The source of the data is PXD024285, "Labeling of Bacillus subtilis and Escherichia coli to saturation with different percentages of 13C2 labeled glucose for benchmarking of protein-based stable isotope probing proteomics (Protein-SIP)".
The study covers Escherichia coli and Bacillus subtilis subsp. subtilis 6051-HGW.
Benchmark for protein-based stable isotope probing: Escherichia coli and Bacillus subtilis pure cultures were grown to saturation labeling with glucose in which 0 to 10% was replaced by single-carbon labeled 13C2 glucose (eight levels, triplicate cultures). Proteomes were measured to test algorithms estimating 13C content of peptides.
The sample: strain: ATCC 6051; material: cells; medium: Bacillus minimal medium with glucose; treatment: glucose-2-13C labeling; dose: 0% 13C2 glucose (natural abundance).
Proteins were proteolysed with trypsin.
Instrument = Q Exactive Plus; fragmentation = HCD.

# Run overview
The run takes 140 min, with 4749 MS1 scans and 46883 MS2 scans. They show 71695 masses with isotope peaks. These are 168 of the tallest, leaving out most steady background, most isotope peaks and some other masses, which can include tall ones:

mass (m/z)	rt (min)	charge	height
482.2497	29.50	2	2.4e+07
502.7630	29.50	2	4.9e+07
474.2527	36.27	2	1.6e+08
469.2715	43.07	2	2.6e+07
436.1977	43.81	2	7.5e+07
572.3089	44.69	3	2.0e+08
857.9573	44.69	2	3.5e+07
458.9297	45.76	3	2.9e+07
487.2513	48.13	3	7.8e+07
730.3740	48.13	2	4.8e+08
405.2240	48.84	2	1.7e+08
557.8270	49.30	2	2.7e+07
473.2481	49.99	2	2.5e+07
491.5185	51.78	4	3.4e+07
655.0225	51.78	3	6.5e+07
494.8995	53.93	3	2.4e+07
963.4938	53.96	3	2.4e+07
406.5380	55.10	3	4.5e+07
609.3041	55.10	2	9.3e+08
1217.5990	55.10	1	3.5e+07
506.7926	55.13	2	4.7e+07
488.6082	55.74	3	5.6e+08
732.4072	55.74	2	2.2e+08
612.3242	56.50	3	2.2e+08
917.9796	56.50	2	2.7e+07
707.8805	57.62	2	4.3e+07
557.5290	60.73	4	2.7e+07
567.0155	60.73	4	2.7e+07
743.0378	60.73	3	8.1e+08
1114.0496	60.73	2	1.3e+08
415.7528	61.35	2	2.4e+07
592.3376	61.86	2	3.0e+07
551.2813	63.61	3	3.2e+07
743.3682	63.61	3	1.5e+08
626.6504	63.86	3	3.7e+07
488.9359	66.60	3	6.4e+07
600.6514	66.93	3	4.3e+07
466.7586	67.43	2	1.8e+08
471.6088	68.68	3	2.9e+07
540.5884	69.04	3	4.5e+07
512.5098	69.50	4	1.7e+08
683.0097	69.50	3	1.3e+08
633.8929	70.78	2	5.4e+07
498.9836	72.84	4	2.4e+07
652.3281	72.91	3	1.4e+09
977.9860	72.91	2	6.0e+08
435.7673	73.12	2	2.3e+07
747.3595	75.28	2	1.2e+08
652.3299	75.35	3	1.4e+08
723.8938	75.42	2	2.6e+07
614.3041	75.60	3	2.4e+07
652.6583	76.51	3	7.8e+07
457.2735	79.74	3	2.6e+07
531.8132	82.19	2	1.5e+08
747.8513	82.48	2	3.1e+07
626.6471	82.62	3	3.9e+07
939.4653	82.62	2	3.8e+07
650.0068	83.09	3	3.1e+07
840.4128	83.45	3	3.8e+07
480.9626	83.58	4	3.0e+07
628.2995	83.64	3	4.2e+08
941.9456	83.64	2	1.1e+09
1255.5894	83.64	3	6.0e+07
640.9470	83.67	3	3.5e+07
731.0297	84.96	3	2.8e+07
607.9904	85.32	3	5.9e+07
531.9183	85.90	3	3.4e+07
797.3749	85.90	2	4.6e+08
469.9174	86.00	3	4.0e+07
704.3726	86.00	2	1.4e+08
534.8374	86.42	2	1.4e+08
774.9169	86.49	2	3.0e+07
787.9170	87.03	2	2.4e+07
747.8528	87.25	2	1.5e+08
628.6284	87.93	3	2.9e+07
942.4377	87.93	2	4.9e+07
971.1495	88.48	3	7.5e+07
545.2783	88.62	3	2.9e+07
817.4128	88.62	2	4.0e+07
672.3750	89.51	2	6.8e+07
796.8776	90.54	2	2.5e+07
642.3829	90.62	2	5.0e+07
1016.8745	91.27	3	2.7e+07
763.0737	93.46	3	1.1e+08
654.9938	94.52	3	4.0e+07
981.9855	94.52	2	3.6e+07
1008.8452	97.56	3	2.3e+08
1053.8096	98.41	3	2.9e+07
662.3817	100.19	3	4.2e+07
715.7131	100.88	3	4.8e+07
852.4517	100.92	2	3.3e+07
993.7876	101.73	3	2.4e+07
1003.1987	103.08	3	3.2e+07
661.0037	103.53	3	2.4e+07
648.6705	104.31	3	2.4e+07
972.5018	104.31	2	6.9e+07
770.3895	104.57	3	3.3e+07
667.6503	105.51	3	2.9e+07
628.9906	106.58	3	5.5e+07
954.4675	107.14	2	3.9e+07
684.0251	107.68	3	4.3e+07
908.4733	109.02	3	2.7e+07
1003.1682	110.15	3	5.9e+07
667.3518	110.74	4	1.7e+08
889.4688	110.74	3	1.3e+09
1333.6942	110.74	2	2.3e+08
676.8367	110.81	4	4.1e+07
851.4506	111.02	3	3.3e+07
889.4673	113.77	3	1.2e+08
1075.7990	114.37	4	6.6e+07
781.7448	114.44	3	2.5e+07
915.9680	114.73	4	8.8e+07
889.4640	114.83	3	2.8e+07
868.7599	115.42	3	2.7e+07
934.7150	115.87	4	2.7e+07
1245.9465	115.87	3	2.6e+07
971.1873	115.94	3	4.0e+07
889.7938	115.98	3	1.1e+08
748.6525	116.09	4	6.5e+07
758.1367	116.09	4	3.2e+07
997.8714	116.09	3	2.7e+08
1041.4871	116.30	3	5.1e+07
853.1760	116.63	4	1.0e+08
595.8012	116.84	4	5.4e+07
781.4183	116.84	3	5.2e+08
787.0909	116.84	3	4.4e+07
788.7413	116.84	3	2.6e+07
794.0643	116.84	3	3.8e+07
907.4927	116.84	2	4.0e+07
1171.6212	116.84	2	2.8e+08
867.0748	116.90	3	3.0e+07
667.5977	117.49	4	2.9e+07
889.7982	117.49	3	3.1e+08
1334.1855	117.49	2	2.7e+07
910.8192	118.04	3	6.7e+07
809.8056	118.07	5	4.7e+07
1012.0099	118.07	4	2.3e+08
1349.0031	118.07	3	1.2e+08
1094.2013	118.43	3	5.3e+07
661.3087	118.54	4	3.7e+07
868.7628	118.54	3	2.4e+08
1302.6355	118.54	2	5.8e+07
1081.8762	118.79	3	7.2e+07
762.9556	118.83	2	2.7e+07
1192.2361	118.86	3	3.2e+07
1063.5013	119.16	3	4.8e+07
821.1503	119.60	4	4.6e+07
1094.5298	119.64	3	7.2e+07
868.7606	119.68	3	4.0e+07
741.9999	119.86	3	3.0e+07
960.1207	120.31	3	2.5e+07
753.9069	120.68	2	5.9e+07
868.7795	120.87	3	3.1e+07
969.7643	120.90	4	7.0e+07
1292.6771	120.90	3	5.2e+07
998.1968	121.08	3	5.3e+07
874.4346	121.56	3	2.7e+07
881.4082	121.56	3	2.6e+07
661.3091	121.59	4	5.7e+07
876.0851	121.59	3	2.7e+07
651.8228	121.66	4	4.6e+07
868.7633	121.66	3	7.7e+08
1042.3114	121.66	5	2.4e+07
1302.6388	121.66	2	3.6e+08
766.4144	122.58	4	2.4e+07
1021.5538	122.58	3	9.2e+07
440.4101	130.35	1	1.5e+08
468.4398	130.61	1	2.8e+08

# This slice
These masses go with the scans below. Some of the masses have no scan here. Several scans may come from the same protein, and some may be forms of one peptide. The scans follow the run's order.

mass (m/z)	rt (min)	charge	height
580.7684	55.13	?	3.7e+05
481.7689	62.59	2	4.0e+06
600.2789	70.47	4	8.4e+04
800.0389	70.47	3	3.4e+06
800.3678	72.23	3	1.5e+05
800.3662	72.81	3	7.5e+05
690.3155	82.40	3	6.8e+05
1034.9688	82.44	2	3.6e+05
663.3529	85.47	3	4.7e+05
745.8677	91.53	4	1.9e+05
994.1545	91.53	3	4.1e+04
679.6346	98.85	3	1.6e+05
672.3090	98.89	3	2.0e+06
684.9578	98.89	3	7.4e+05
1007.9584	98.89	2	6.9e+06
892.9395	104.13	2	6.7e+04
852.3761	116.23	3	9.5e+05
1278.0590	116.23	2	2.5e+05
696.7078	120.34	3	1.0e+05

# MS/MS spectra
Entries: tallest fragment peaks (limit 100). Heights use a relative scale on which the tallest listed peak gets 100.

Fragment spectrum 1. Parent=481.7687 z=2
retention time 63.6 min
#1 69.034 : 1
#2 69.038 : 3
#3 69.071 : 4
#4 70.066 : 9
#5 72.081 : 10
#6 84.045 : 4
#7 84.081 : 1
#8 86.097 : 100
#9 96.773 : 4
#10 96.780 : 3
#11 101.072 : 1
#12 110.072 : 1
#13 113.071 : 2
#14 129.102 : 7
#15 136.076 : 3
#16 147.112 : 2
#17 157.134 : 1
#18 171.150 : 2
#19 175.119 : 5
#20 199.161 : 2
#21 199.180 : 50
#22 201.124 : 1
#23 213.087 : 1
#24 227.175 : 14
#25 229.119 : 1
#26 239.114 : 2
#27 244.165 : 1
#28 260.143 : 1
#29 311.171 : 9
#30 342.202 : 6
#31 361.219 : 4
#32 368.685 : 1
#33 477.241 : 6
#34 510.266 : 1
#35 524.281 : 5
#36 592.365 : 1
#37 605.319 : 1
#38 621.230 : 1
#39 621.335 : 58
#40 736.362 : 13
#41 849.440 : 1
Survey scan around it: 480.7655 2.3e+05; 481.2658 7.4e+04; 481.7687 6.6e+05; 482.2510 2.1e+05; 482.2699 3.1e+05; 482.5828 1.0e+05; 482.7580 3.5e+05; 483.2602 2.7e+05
ID: ILDPYSVR
Estimated confidence: 99%
Lower-ranked matches: n/a
Interpreted peaks: 70.066 = imm. P | 72.081 = imm. V | 86.097 = imm. L/I | 136.076 = imm. Y | 175.119 = y1 | 199.180 = a2 | 201.124 = internal-LD-CO | 213.087 = internal-DP | 227.175 = b2 | 229.119 = internal-LD | 311.171 = y5^2 | 342.202 = b3 | 361.219 = y3 | 368.685 = y6^2 | 524.281 = y4 | 621.335 = y5 | 736.362 = y6 | 849.440 = y7

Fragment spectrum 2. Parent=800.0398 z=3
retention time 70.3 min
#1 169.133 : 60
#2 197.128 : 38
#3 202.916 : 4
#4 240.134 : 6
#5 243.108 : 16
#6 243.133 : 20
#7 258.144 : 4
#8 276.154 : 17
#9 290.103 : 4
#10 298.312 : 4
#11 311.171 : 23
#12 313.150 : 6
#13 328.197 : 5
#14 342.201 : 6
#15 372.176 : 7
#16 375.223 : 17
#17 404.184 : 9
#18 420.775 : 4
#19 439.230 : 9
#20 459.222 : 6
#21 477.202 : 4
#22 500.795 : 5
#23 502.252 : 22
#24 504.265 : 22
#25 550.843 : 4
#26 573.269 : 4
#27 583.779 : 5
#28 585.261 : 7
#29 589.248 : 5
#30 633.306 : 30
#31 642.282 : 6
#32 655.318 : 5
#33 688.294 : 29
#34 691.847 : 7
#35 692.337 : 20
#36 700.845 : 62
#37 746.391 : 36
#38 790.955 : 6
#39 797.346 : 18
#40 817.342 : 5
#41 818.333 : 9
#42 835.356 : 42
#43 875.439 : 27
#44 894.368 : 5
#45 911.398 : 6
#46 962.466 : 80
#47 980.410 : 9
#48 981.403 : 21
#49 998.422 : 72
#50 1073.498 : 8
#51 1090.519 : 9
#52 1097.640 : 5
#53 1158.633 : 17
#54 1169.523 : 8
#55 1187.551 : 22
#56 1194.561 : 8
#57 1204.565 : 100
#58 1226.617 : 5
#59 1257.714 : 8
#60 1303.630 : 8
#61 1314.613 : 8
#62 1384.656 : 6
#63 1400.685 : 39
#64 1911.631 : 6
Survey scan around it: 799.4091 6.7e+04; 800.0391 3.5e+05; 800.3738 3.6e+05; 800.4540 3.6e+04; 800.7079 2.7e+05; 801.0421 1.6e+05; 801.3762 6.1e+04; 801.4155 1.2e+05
ID: SNKENDFYPVNQSEIEEVEK
Estimated confidence: 99%
Lower-ranked matches: n/a
Interpreted peaks: 169.133 = internal-PV-CO | 197.128 = internal-PV | 243.108 = internal-NQ | 243.133 = internal-EI | 258.144 = y2-H2O | 276.154 = y2 | 311.171 = internal-PVN | 313.150 = b3-NH3 | 372.176 = internal-EIE | 375.223 = y3 | 439.230 = internal-PVNQ | 459.222 = b4 | 504.265 = y4 | 573.269 = b5 | 633.306 = y5 | 688.294 = b6 | 691.847 = y12-H2O^2 | 692.337 = y12-NH3^2 | 700.845 = y12^2 | 746.391 = y6 | 817.342 = b7-H2O | 818.333 = b7-NH3 | 835.356 = b7 | 875.439 = y7 | 962.466 = y8 | 980.410 = b8-H2O | 981.403 = b8-NH3 | 998.422 = b8 | 1073.498 = y9-NH3 | 1090.519 = y9 | 1187.551 = y10-NH3 | 1204.565 = y10 | 1303.630 = y11 | 1400.685 = y12

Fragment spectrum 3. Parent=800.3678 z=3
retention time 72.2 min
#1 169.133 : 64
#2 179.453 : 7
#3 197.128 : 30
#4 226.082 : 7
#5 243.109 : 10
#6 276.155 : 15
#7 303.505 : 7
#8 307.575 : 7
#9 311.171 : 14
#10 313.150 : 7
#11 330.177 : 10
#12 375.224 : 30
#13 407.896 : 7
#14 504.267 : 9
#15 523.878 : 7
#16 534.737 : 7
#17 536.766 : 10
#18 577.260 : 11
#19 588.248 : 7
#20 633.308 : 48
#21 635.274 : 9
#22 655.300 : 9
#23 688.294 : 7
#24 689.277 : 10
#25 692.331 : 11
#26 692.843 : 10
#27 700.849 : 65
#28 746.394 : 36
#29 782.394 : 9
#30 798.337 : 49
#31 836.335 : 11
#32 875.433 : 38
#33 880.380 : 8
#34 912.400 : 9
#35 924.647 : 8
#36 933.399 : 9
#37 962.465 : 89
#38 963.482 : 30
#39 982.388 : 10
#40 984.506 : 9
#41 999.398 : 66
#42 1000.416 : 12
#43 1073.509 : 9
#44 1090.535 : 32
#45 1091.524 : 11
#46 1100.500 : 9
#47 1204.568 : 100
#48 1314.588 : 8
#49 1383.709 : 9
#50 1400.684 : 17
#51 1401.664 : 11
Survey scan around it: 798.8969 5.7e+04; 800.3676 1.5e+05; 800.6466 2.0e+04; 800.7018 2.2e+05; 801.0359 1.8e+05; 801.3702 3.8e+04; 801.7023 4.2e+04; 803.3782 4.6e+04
Compared with scan 2, this peptide measures about 0.98 Da heavier. The peaks in common include scan 2's y5, y6, y7, y8, y9, y10, y12 and y12^2. Moved by the same mass: that scan's b6 to 689.277, b7 to 836.335, b8 to 999.398.
ID: SNKEN[Deamidated]DFYPVNQSEIEEVEK
Estimated confidence: 60%
Lower-ranked matches: SN[Deamidated]KENDFYPVNQSEIEEVEK, 30%
These differ only in where the modification sits.
Interpreted peaks under the best match: 169.133 = internal-PV-CO | 197.128 = internal-PV | 243.109 = internal-NQ | 276.155 = y2 | 311.171 = internal-PVN | 313.150 = b3-NH3 | 330.177 = b3 | 375.224 = y3 | 504.267 = y4 | 536.766 = y9-H2O^2 | 633.308 = y5 | 655.300 = internal-PVNQSE | 689.277 = b6 | 692.331 = y12-NH3^2 | 700.849 = y12^2 | 746.394 = y6 | 836.335 = b7 | 875.433 = y7 | 962.465 = y8 | 982.388 = b8-NH3 | 999.398 = b8 | 1073.509 = y9-NH3 | 1090.535 = y9 | 1204.568 = y10 | 1400.684 = y12

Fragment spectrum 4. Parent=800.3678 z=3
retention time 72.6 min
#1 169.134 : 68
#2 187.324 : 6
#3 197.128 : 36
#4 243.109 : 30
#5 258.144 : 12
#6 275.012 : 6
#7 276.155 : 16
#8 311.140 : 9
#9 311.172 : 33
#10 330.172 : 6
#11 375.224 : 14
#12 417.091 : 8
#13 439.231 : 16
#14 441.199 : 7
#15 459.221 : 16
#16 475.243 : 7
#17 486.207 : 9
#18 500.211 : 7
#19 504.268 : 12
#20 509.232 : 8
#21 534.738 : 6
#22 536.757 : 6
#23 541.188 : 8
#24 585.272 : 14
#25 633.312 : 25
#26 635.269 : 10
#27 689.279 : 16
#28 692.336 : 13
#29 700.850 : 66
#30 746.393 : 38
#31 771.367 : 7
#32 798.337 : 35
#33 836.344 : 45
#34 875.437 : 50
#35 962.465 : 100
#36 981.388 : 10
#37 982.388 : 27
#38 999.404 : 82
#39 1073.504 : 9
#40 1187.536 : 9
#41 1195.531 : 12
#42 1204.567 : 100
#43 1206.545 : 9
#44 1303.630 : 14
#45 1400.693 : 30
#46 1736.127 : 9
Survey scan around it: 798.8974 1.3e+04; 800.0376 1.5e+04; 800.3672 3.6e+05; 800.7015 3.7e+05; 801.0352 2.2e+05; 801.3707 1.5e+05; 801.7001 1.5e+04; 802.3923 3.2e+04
Against scan 2, the neutral mass is about 0.98 Da heavier. The peaks in common include that scan's y5, y6, y7, y8, y10, y11, y12 and y12^2. Shifted by that mass: that scan's b6 to 689.279, b7 to 836.344, b8 to 999.404.
ID: SNKEN[Deamidated]DFYPVNQSEIEEVEK
Estimated confidence: 85%
Lower-ranked matches: SN[Deamidated]KENDFYPVNQSEIEEVEK, 10%
These differ only in where the modification sits.
Interpreted peaks under the best match: 169.134 = internal-PV-CO | 197.128 = internal-PV | 243.109 = internal-NQ | 258.144 = y2-H2O | 276.155 = y2 | 311.140 = internal-FY | 311.172 = internal-PVN | 330.172 = b3 | 375.224 = y3 | 439.231 = internal-PVNQ | 459.221 = b4 | 500.211 = b8^2 | 504.268 = y4 | 536.757 = y9-H2O^2 | 633.312 = y5 | 689.279 = b6 | 692.336 = y12-NH3^2 | 700.850 = y12^2 | 746.393 = y6 | 836.344 = b7 | 875.437 = y7 | 962.465 = y8 | 981.388 = b8-H2O | 982.388 = b8-NH3 | 999.404 = b8 | 1073.504 = y9-NH3 | 1187.536 = y10-NH3 | 1195.531 = b10 | 1204.567 = y10 | 1303.630 = y11 | 1400.693 = y12

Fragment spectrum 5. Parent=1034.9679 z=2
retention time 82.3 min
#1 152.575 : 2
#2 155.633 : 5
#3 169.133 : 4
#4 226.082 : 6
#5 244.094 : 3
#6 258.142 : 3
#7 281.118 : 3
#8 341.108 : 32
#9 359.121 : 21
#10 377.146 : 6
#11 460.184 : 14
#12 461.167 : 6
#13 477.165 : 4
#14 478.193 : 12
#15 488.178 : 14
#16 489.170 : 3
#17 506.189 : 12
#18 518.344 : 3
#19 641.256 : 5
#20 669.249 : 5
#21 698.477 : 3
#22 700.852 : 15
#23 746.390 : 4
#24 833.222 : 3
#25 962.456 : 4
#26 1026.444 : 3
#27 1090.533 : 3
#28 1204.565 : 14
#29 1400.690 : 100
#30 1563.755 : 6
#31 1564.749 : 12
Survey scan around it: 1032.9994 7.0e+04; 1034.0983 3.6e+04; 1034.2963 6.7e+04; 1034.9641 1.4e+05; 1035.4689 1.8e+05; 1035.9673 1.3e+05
Against scan 2, this peptide measures about 329.18 Da lighter. The peaks in common include scan 2's y6, y8, y9, y10, y12 and y12^2. Shifted by that mass: that scan's b5 to 244.094 (b2 here), b6 to 359.121 (b3 here), b7 to 506.189 (b4 here), b8 to 669.249 (b5 here).
ID: ENDFYPVNQSEIEEVEK
Estimated confidence: 99%
Lower-ranked matches: n/a
Interpreted peaks: 226.082 = b2-H2O | 244.094 = b2 | 258.142 = y2-H2O | 341.108 = b3-H2O | 359.121 = b3 | 377.146 = internal-NDF | 478.193 = a4 | 488.178 = b4-H2O | 489.170 = b4-NH3 | 506.189 = b4 | 641.256 = a5 | 669.249 = b5 | 700.852 = y12^2 | 746.390 = y6 | 962.456 = y8 | 1026.444 = precursor-NH3^2 | 1090.533 = y9 | 1204.565 = y10 | 1400.690 = y12 | 1563.755 = y13 | 1564.749 = y13+i

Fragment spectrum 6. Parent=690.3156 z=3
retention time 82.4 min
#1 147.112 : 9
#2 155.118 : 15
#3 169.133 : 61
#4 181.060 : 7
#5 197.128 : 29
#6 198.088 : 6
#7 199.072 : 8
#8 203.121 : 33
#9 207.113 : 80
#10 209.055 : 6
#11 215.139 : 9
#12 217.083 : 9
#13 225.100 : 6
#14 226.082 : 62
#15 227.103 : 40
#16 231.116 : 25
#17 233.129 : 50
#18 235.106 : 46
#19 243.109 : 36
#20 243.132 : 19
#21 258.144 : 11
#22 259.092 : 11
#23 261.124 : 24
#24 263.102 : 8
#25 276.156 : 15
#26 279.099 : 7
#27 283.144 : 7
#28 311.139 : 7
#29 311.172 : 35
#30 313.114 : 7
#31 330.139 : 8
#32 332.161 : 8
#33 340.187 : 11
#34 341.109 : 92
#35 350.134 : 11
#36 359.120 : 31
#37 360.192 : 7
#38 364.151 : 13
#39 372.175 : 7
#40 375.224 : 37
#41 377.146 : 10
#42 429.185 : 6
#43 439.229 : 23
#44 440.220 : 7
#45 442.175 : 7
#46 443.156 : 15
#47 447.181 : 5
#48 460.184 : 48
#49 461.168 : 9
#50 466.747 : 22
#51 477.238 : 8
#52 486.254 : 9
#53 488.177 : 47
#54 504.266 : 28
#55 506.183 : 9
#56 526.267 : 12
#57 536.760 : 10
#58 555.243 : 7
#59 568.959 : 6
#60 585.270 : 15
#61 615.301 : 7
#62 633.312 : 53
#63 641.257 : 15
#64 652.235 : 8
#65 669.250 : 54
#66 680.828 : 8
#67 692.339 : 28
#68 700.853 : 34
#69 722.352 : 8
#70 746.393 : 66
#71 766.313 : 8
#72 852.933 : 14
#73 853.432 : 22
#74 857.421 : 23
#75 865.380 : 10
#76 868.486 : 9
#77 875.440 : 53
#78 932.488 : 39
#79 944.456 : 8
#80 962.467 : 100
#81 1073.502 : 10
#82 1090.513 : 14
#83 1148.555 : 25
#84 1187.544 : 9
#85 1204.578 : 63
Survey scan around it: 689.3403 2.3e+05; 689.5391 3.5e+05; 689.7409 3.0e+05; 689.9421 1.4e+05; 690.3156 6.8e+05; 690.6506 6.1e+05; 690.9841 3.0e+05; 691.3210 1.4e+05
Same neutral mass as scan 5, at another charge and at about the same time. Recurring here: that scan's b3, b4, b5, y6, y8, y9, y10 and y12^2.
ID: ENDFYPVNQSEIEEVEK
Estimated confidence: 99%
Lower-ranked matches: n/a
Interpreted peaks: 147.112 = y1 | 169.133 = internal-PV-CO | 197.128 = internal-PV | 199.072 = internal-SE-H2O | 215.139 = internal-EI-CO | 217.083 = internal-SE | 226.082 = b2-H2O | 233.129 = internal-YP-CO | 235.106 = internal-DF-CO | 243.109 = internal-NQ | 243.132 = internal-EI | 258.144 = y2-H2O | 259.092 = internal-EE | 261.124 = internal-YP | 263.102 = internal-DF | 276.156 = y2 | 283.144 = internal-FY-CO | 311.139 = internal-FY | 311.172 = internal-PVN | 330.139 = internal-NQS | 341.109 = b3-H2O | 359.120 = b3 | 360.192 = internal-YPV | 372.175 = internal-EIE | 375.224 = y3 | 377.146 = internal-NDF | 439.229 = internal-PVNQ | 486.254 = y4-H2O | 488.177 = b4-H2O | 504.266 = y4 | 506.183 = b4 | 536.760 = y9-H2O^2 | 615.301 = y5-H2O | 633.312 = y5 | 641.257 = a5 | 652.235 = b5-NH3 | 669.250 = b5 | 692.339 = y12-NH3^2 | 700.853 = y12^2 | 746.393 = y6 | 766.313 = b6 | 857.421 = y7-H2O | 865.380 = b7 | 875.440 = y7 | 944.456 = y8-H2O | 962.467 = y8 | 1073.502 = y9-NH3 | 1090.513 = y9 | 1187.544 = y10-NH3 | 1204.578 = y10

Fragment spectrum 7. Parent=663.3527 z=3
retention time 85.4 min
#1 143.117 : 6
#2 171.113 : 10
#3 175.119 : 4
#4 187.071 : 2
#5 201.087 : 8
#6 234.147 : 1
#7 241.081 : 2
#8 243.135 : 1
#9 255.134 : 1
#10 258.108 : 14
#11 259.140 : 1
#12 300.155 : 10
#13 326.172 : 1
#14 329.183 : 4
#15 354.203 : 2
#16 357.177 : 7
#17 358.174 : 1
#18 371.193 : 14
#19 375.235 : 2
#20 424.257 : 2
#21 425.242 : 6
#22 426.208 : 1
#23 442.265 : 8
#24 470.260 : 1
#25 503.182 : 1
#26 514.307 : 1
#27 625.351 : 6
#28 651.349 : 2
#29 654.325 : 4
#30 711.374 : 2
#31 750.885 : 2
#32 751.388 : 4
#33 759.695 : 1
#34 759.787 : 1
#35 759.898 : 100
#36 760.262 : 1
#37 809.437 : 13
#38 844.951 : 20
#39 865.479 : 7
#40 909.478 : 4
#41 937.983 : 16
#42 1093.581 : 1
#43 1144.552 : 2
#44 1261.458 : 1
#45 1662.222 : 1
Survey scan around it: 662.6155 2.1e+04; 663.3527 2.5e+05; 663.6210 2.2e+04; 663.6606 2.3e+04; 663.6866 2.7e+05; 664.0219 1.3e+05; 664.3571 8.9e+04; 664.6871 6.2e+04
ID: LGEAVPGDRLDLTFEVTR
Estimated confidence: 99%
Lower-ranked matches: n/a
Interpreted peaks: 143.117 = a2 | 171.113 = b2 | 175.119 = y1 | 187.071 = internal-GE | 201.087 = internal-EA | 258.108 = internal-GEA | 259.140 = y2-NH3 | 300.155 = b3 | 326.172 = y5^2 | 357.177 = internal-GEAV | 371.193 = b4 | 375.235 = y3 | 426.208 = internal-PGDR | 442.265 = a5 | 470.260 = b5 | 625.351 = y10^2 | 651.349 = y5 | 654.325 = internal-PGDRLD | 711.374 = y12^2 | 750.885 = y13-H2O^2 | 751.388 = y13-NH3^2 | 759.898 = y13^2 | 809.437 = y14^2 | 844.951 = y15^2 | 865.479 = y7 | 909.478 = y16^2 | 937.983 = y17^2 | 1093.581 = y9

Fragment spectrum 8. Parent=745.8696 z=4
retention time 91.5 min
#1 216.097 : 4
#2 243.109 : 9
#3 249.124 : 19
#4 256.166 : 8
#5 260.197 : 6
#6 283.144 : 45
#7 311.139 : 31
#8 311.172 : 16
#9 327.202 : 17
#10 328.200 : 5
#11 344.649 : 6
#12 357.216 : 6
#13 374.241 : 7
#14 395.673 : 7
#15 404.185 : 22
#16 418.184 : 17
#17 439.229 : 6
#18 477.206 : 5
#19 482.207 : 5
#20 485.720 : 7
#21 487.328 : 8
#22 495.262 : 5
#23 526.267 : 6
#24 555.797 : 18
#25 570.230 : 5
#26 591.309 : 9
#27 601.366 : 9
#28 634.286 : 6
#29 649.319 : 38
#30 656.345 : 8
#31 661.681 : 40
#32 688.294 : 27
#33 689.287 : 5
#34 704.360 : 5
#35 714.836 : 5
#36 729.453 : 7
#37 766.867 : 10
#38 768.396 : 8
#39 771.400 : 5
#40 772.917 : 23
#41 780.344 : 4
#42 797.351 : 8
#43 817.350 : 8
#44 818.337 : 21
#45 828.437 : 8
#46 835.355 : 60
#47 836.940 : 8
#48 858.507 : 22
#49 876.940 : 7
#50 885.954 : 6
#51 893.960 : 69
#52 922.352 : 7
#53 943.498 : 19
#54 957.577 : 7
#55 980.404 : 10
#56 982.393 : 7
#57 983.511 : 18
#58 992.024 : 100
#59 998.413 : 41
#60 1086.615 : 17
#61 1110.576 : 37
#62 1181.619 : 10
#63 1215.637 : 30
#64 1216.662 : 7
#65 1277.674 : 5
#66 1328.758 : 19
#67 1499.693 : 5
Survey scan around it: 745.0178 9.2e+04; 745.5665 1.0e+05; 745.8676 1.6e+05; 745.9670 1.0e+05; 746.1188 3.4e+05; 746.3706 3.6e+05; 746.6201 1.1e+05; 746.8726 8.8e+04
Relative to scan 2, the neutral mass is about 582.35 Da heavier. The peaks in common include that scan's b6, b7 and b8. Shifted by that mass: scan 2's y2 to 858.507 (y7 here), y3 to 957.577 (y8 here), y4 to 1086.615 (y9 here), y5 to 1215.637 (y10 here), y6 to 1328.758 (y11 here).
ID: SNKENDFYPVNQSEIEEVEKNLNLK
Estimated confidence: 99%
Lower-ranked matches: n/a
Interpreted peaks: 216.097 = internal-QS | 243.109 = internal-NQ | 260.197 = y2 | 283.144 = internal-FY-CO | 311.139 = internal-FY | 311.172 = internal-PVN | 344.649 = b6^2 | 357.216 = y3-NH3 | 374.241 = y3 | 418.184 = b7^2 | 439.229 = internal-PVNQ | 487.328 = y4 | 601.366 = y5 | 661.681 = y17^3 | 688.294 = b6 | 729.453 = y6 | 772.917 = y13^2 | 817.350 = b7-H2O | 818.337 = b7-NH3 | 828.437 = y14-NH3^2 | 835.355 = b7 | 836.940 = y14^2 | 858.507 = y7 | 893.960 = y15^2 | 943.498 = y16^2 | 957.577 = y8 | 980.404 = b8-H2O | 983.511 = y17-NH3^2 | 992.024 = y17^2 | 998.413 = b8 | 1086.615 = y9 | 1215.637 = y10 | 1328.758 = y11

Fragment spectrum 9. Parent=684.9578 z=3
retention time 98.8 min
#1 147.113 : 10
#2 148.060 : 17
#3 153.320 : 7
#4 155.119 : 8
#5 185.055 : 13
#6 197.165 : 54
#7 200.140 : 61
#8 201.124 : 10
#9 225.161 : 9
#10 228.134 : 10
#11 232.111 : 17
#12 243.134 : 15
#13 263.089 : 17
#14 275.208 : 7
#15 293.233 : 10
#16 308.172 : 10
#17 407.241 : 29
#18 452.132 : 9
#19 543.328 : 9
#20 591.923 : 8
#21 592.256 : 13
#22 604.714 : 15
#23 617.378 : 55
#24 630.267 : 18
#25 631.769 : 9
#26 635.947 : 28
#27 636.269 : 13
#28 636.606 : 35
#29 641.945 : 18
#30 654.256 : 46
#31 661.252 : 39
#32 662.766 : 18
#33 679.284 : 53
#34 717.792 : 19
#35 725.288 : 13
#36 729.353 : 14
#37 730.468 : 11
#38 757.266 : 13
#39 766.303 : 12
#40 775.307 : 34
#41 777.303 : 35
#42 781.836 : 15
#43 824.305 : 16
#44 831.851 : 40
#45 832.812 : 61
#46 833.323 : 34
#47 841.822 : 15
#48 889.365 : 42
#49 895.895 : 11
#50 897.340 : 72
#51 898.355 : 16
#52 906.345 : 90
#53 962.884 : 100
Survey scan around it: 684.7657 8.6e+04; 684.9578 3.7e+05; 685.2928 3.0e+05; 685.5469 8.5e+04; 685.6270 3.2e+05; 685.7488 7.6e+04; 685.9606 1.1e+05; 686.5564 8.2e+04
ID: KIEENDQYYLDLLDDE and a calcium ion in place of two protons (+37.947 Da), position not fixed by the fragments
Estimated confidence: 40%
Lower-ranked matches: n/a
Interpreted peaks: 148.060 = y1 | 225.161 = b2-NH3 | 263.089 = y2 | 592.256 = b9^2 | 679.284 = precursor-NH3^3 | 725.288 = b11^2 | 729.353 = b6 | 757.266 = y6 | 781.836 = b12^2 | 895.895 = b14^2

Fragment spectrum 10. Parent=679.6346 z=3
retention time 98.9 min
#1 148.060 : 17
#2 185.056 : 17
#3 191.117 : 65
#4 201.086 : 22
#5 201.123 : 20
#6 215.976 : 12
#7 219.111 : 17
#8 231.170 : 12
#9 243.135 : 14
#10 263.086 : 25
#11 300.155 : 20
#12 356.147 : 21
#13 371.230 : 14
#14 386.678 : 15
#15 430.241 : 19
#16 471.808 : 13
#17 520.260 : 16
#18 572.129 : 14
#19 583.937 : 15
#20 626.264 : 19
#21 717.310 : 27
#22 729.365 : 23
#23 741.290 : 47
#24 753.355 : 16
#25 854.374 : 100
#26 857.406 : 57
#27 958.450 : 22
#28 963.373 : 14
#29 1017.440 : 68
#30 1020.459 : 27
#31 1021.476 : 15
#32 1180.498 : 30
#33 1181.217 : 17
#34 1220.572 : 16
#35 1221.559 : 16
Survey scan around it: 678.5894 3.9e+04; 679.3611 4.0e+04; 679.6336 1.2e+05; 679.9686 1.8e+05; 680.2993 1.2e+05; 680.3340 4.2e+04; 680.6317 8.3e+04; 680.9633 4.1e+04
ID: KIEENDQYYLDLLDDE plus a sodium ion in place of a proton (+21.982 Da), site not determined
Estimated confidence: 90%
Lower-ranked matches: n/a
Interpreted peaks: 148.060 = y1 | 243.135 = internal-IE | 263.086 = y2 | 371.230 = b3 | 626.264 = y5 | 741.290 = y6 | 854.374 = y7 | 857.406 = b7 | 1017.440 = y8 | 1020.459 = b8 | 1180.498 = y9

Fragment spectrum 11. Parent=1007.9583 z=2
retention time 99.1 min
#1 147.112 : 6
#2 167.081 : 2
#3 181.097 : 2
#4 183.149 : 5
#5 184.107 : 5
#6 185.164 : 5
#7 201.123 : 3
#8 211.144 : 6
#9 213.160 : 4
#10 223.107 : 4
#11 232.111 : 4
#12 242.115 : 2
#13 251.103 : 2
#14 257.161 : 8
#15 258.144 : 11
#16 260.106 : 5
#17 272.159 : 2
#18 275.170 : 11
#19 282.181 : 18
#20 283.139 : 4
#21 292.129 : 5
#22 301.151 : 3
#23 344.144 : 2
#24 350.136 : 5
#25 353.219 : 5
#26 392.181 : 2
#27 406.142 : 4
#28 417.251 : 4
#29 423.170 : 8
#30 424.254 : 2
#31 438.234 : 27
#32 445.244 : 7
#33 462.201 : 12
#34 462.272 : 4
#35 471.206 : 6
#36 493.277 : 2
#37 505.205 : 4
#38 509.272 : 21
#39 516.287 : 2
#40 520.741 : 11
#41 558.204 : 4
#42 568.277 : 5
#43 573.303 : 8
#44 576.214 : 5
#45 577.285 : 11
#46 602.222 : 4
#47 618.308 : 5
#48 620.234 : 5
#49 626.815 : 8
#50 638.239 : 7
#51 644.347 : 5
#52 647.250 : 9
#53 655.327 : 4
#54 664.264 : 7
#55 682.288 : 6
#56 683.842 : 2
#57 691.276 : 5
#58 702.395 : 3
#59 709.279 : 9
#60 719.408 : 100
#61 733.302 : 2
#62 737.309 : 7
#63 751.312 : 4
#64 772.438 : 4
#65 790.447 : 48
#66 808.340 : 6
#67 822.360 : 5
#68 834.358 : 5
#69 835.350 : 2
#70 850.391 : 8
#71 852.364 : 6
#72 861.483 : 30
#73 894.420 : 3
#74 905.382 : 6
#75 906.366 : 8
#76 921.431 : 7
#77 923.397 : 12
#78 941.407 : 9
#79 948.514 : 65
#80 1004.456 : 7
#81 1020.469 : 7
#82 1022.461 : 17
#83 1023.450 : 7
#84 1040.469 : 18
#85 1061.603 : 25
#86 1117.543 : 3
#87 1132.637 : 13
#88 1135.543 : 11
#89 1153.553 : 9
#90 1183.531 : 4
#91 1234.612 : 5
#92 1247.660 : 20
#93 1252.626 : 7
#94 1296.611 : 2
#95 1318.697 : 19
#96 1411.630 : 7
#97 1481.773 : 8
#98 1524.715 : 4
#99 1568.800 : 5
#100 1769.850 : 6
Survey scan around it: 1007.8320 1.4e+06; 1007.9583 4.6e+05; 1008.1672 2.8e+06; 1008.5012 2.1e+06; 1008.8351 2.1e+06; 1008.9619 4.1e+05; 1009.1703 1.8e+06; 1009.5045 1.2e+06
ID: KIEENDQYYLDLLDDE
Estimated confidence: 90%
Lower-ranked matches: n/a
Interpreted peaks: 353.219 = b3-H2O | 1020.469 = b8 | 1183.531 = b9 | 1296.611 = b10 | 1411.630 = b11 | 1524.715 = b12

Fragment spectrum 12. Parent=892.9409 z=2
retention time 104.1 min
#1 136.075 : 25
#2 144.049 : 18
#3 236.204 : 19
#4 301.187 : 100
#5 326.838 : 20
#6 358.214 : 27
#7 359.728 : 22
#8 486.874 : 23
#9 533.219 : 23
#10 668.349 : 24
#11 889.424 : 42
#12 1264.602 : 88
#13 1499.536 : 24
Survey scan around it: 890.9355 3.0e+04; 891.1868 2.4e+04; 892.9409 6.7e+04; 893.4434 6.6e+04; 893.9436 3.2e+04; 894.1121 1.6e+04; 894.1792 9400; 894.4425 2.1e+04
ID: YPFLFIDGVTDSEPGK
Estimated confidence: 90%
Lower-ranked matches: n/a
Interpreted peaks: 136.075 = imm. Y | 301.187 = y3 | 358.214 = internal-PFL | 668.349 = b5 | 889.424 = y9 | 1264.602 = y12

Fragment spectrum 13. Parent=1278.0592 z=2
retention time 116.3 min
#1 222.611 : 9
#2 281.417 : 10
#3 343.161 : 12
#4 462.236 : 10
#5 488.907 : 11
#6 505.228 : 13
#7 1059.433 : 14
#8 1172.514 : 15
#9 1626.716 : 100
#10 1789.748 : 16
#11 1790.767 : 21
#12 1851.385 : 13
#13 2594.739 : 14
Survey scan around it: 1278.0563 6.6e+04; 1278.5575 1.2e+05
ID: INDFEFYPDIEIYDEFENDK
Estimated confidence: 90%
Lower-ranked matches: n/a
Interpreted peaks: 343.161 = b3 | 505.228 = y4 | 1059.433 = y8 | 1172.514 = y9 | 1626.716 = y13 | 1789.748 = y14

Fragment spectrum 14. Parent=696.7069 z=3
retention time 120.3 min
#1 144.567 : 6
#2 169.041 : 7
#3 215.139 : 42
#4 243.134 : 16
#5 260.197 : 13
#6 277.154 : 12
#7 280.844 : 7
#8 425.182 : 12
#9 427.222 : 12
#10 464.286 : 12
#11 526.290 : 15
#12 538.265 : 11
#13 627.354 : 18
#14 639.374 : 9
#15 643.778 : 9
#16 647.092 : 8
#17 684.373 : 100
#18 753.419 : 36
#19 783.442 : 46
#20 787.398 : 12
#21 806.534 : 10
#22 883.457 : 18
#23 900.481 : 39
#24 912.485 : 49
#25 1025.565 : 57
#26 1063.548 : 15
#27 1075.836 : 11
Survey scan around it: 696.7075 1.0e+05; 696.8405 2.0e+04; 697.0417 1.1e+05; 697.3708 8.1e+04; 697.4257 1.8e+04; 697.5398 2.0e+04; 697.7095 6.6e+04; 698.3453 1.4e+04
ID: LPSELVNFYLEVGYGFIK
Estimated confidence: 98%
Lower-ranked matches: n/a
Interpreted peaks: 215.139 = internal-EL-CO | 243.134 = internal-EL | 260.197 = y2 | 277.154 = internal-YL | 425.182 = internal-NFY | 427.222 = b4 | 464.286 = y4 | 526.290 = internal-PSELV | 538.265 = internal-NFYL | 627.354 = y5 | 639.374 = b6 | 684.373 = y6 | 753.419 = b7 | 783.442 = y7 | 883.457 = b8-NH3 | 900.481 = b8 | 912.485 = y8 | 1025.565 = y9 | 1063.548 = b9

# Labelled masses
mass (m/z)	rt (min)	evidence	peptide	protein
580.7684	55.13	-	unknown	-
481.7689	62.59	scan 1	ILDPYSVR	yxxD
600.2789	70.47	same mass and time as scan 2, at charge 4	SNKENDFYPVNQSEIEEVEK	yxxD
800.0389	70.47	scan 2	SNKENDFYPVNQSEIEEVEK	yxxD
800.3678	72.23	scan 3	SNKEN[Deamidated]DFYPVNQSEIEEVEK (site uncertain)	yxxD
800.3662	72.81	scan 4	SNKEN[Deamidated]DFYPVNQSEIEEVEK (site uncertain)	yxxD
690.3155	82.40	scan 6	ENDFYPVNQSEIEEVEK	yxxD
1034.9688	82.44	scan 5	ENDFYPVNQSEIEEVEK	yxxD
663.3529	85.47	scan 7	LGEAVPGDRLDLTFEVTR	ycsD
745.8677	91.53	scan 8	SNKENDFYPVNQSEIEEVEKNLNLK	yxxD
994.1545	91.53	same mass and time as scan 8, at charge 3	SNKENDFYPVNQSEIEEVEKNLNLK	yxxD
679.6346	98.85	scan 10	KIEENDQYYLDLLDDE with a sodium ion in place of a proton (+21.982 Da) (unlocalised)	yxxD
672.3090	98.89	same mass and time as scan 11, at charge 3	KIEENDQYYLDLLDDE	yxxD
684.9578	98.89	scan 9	KIEENDQYYLDLLDDE, carrying a calcium ion in place of two protons (+37.947 Da) at an undetermined site (only a guess)	yxxD, if the peptide is right
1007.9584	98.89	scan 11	KIEENDQYYLDLLDDE	yxxD
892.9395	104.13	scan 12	YPFLFIDGVTDSEPGK	ycsD
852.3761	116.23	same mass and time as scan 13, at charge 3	INDFEFYPDIEIYDEFENDK	yxxD
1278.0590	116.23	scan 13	INDFEFYPDIEIYDEFENDK	yxxD
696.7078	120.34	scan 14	LPSELVNFYLEVGYGFIK	yxxD

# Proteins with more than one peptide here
- Scans 1, 2, 3, 4, 5, 6, 8, 10, 11, 13 and 14: 7 peptides of Immunity protein YxxD (yxxD, P40737). These scans cover residues 8-50, 59-66, 72-91 and 132-147 of its 147 residues. Scan 9 may belong here too.
- Scans 7 and 12: 2 peptides of Uncharacterized protein YcsD (ycsD, P42961). These scans cover residues 10-25 and 83-100 of its 130 residues.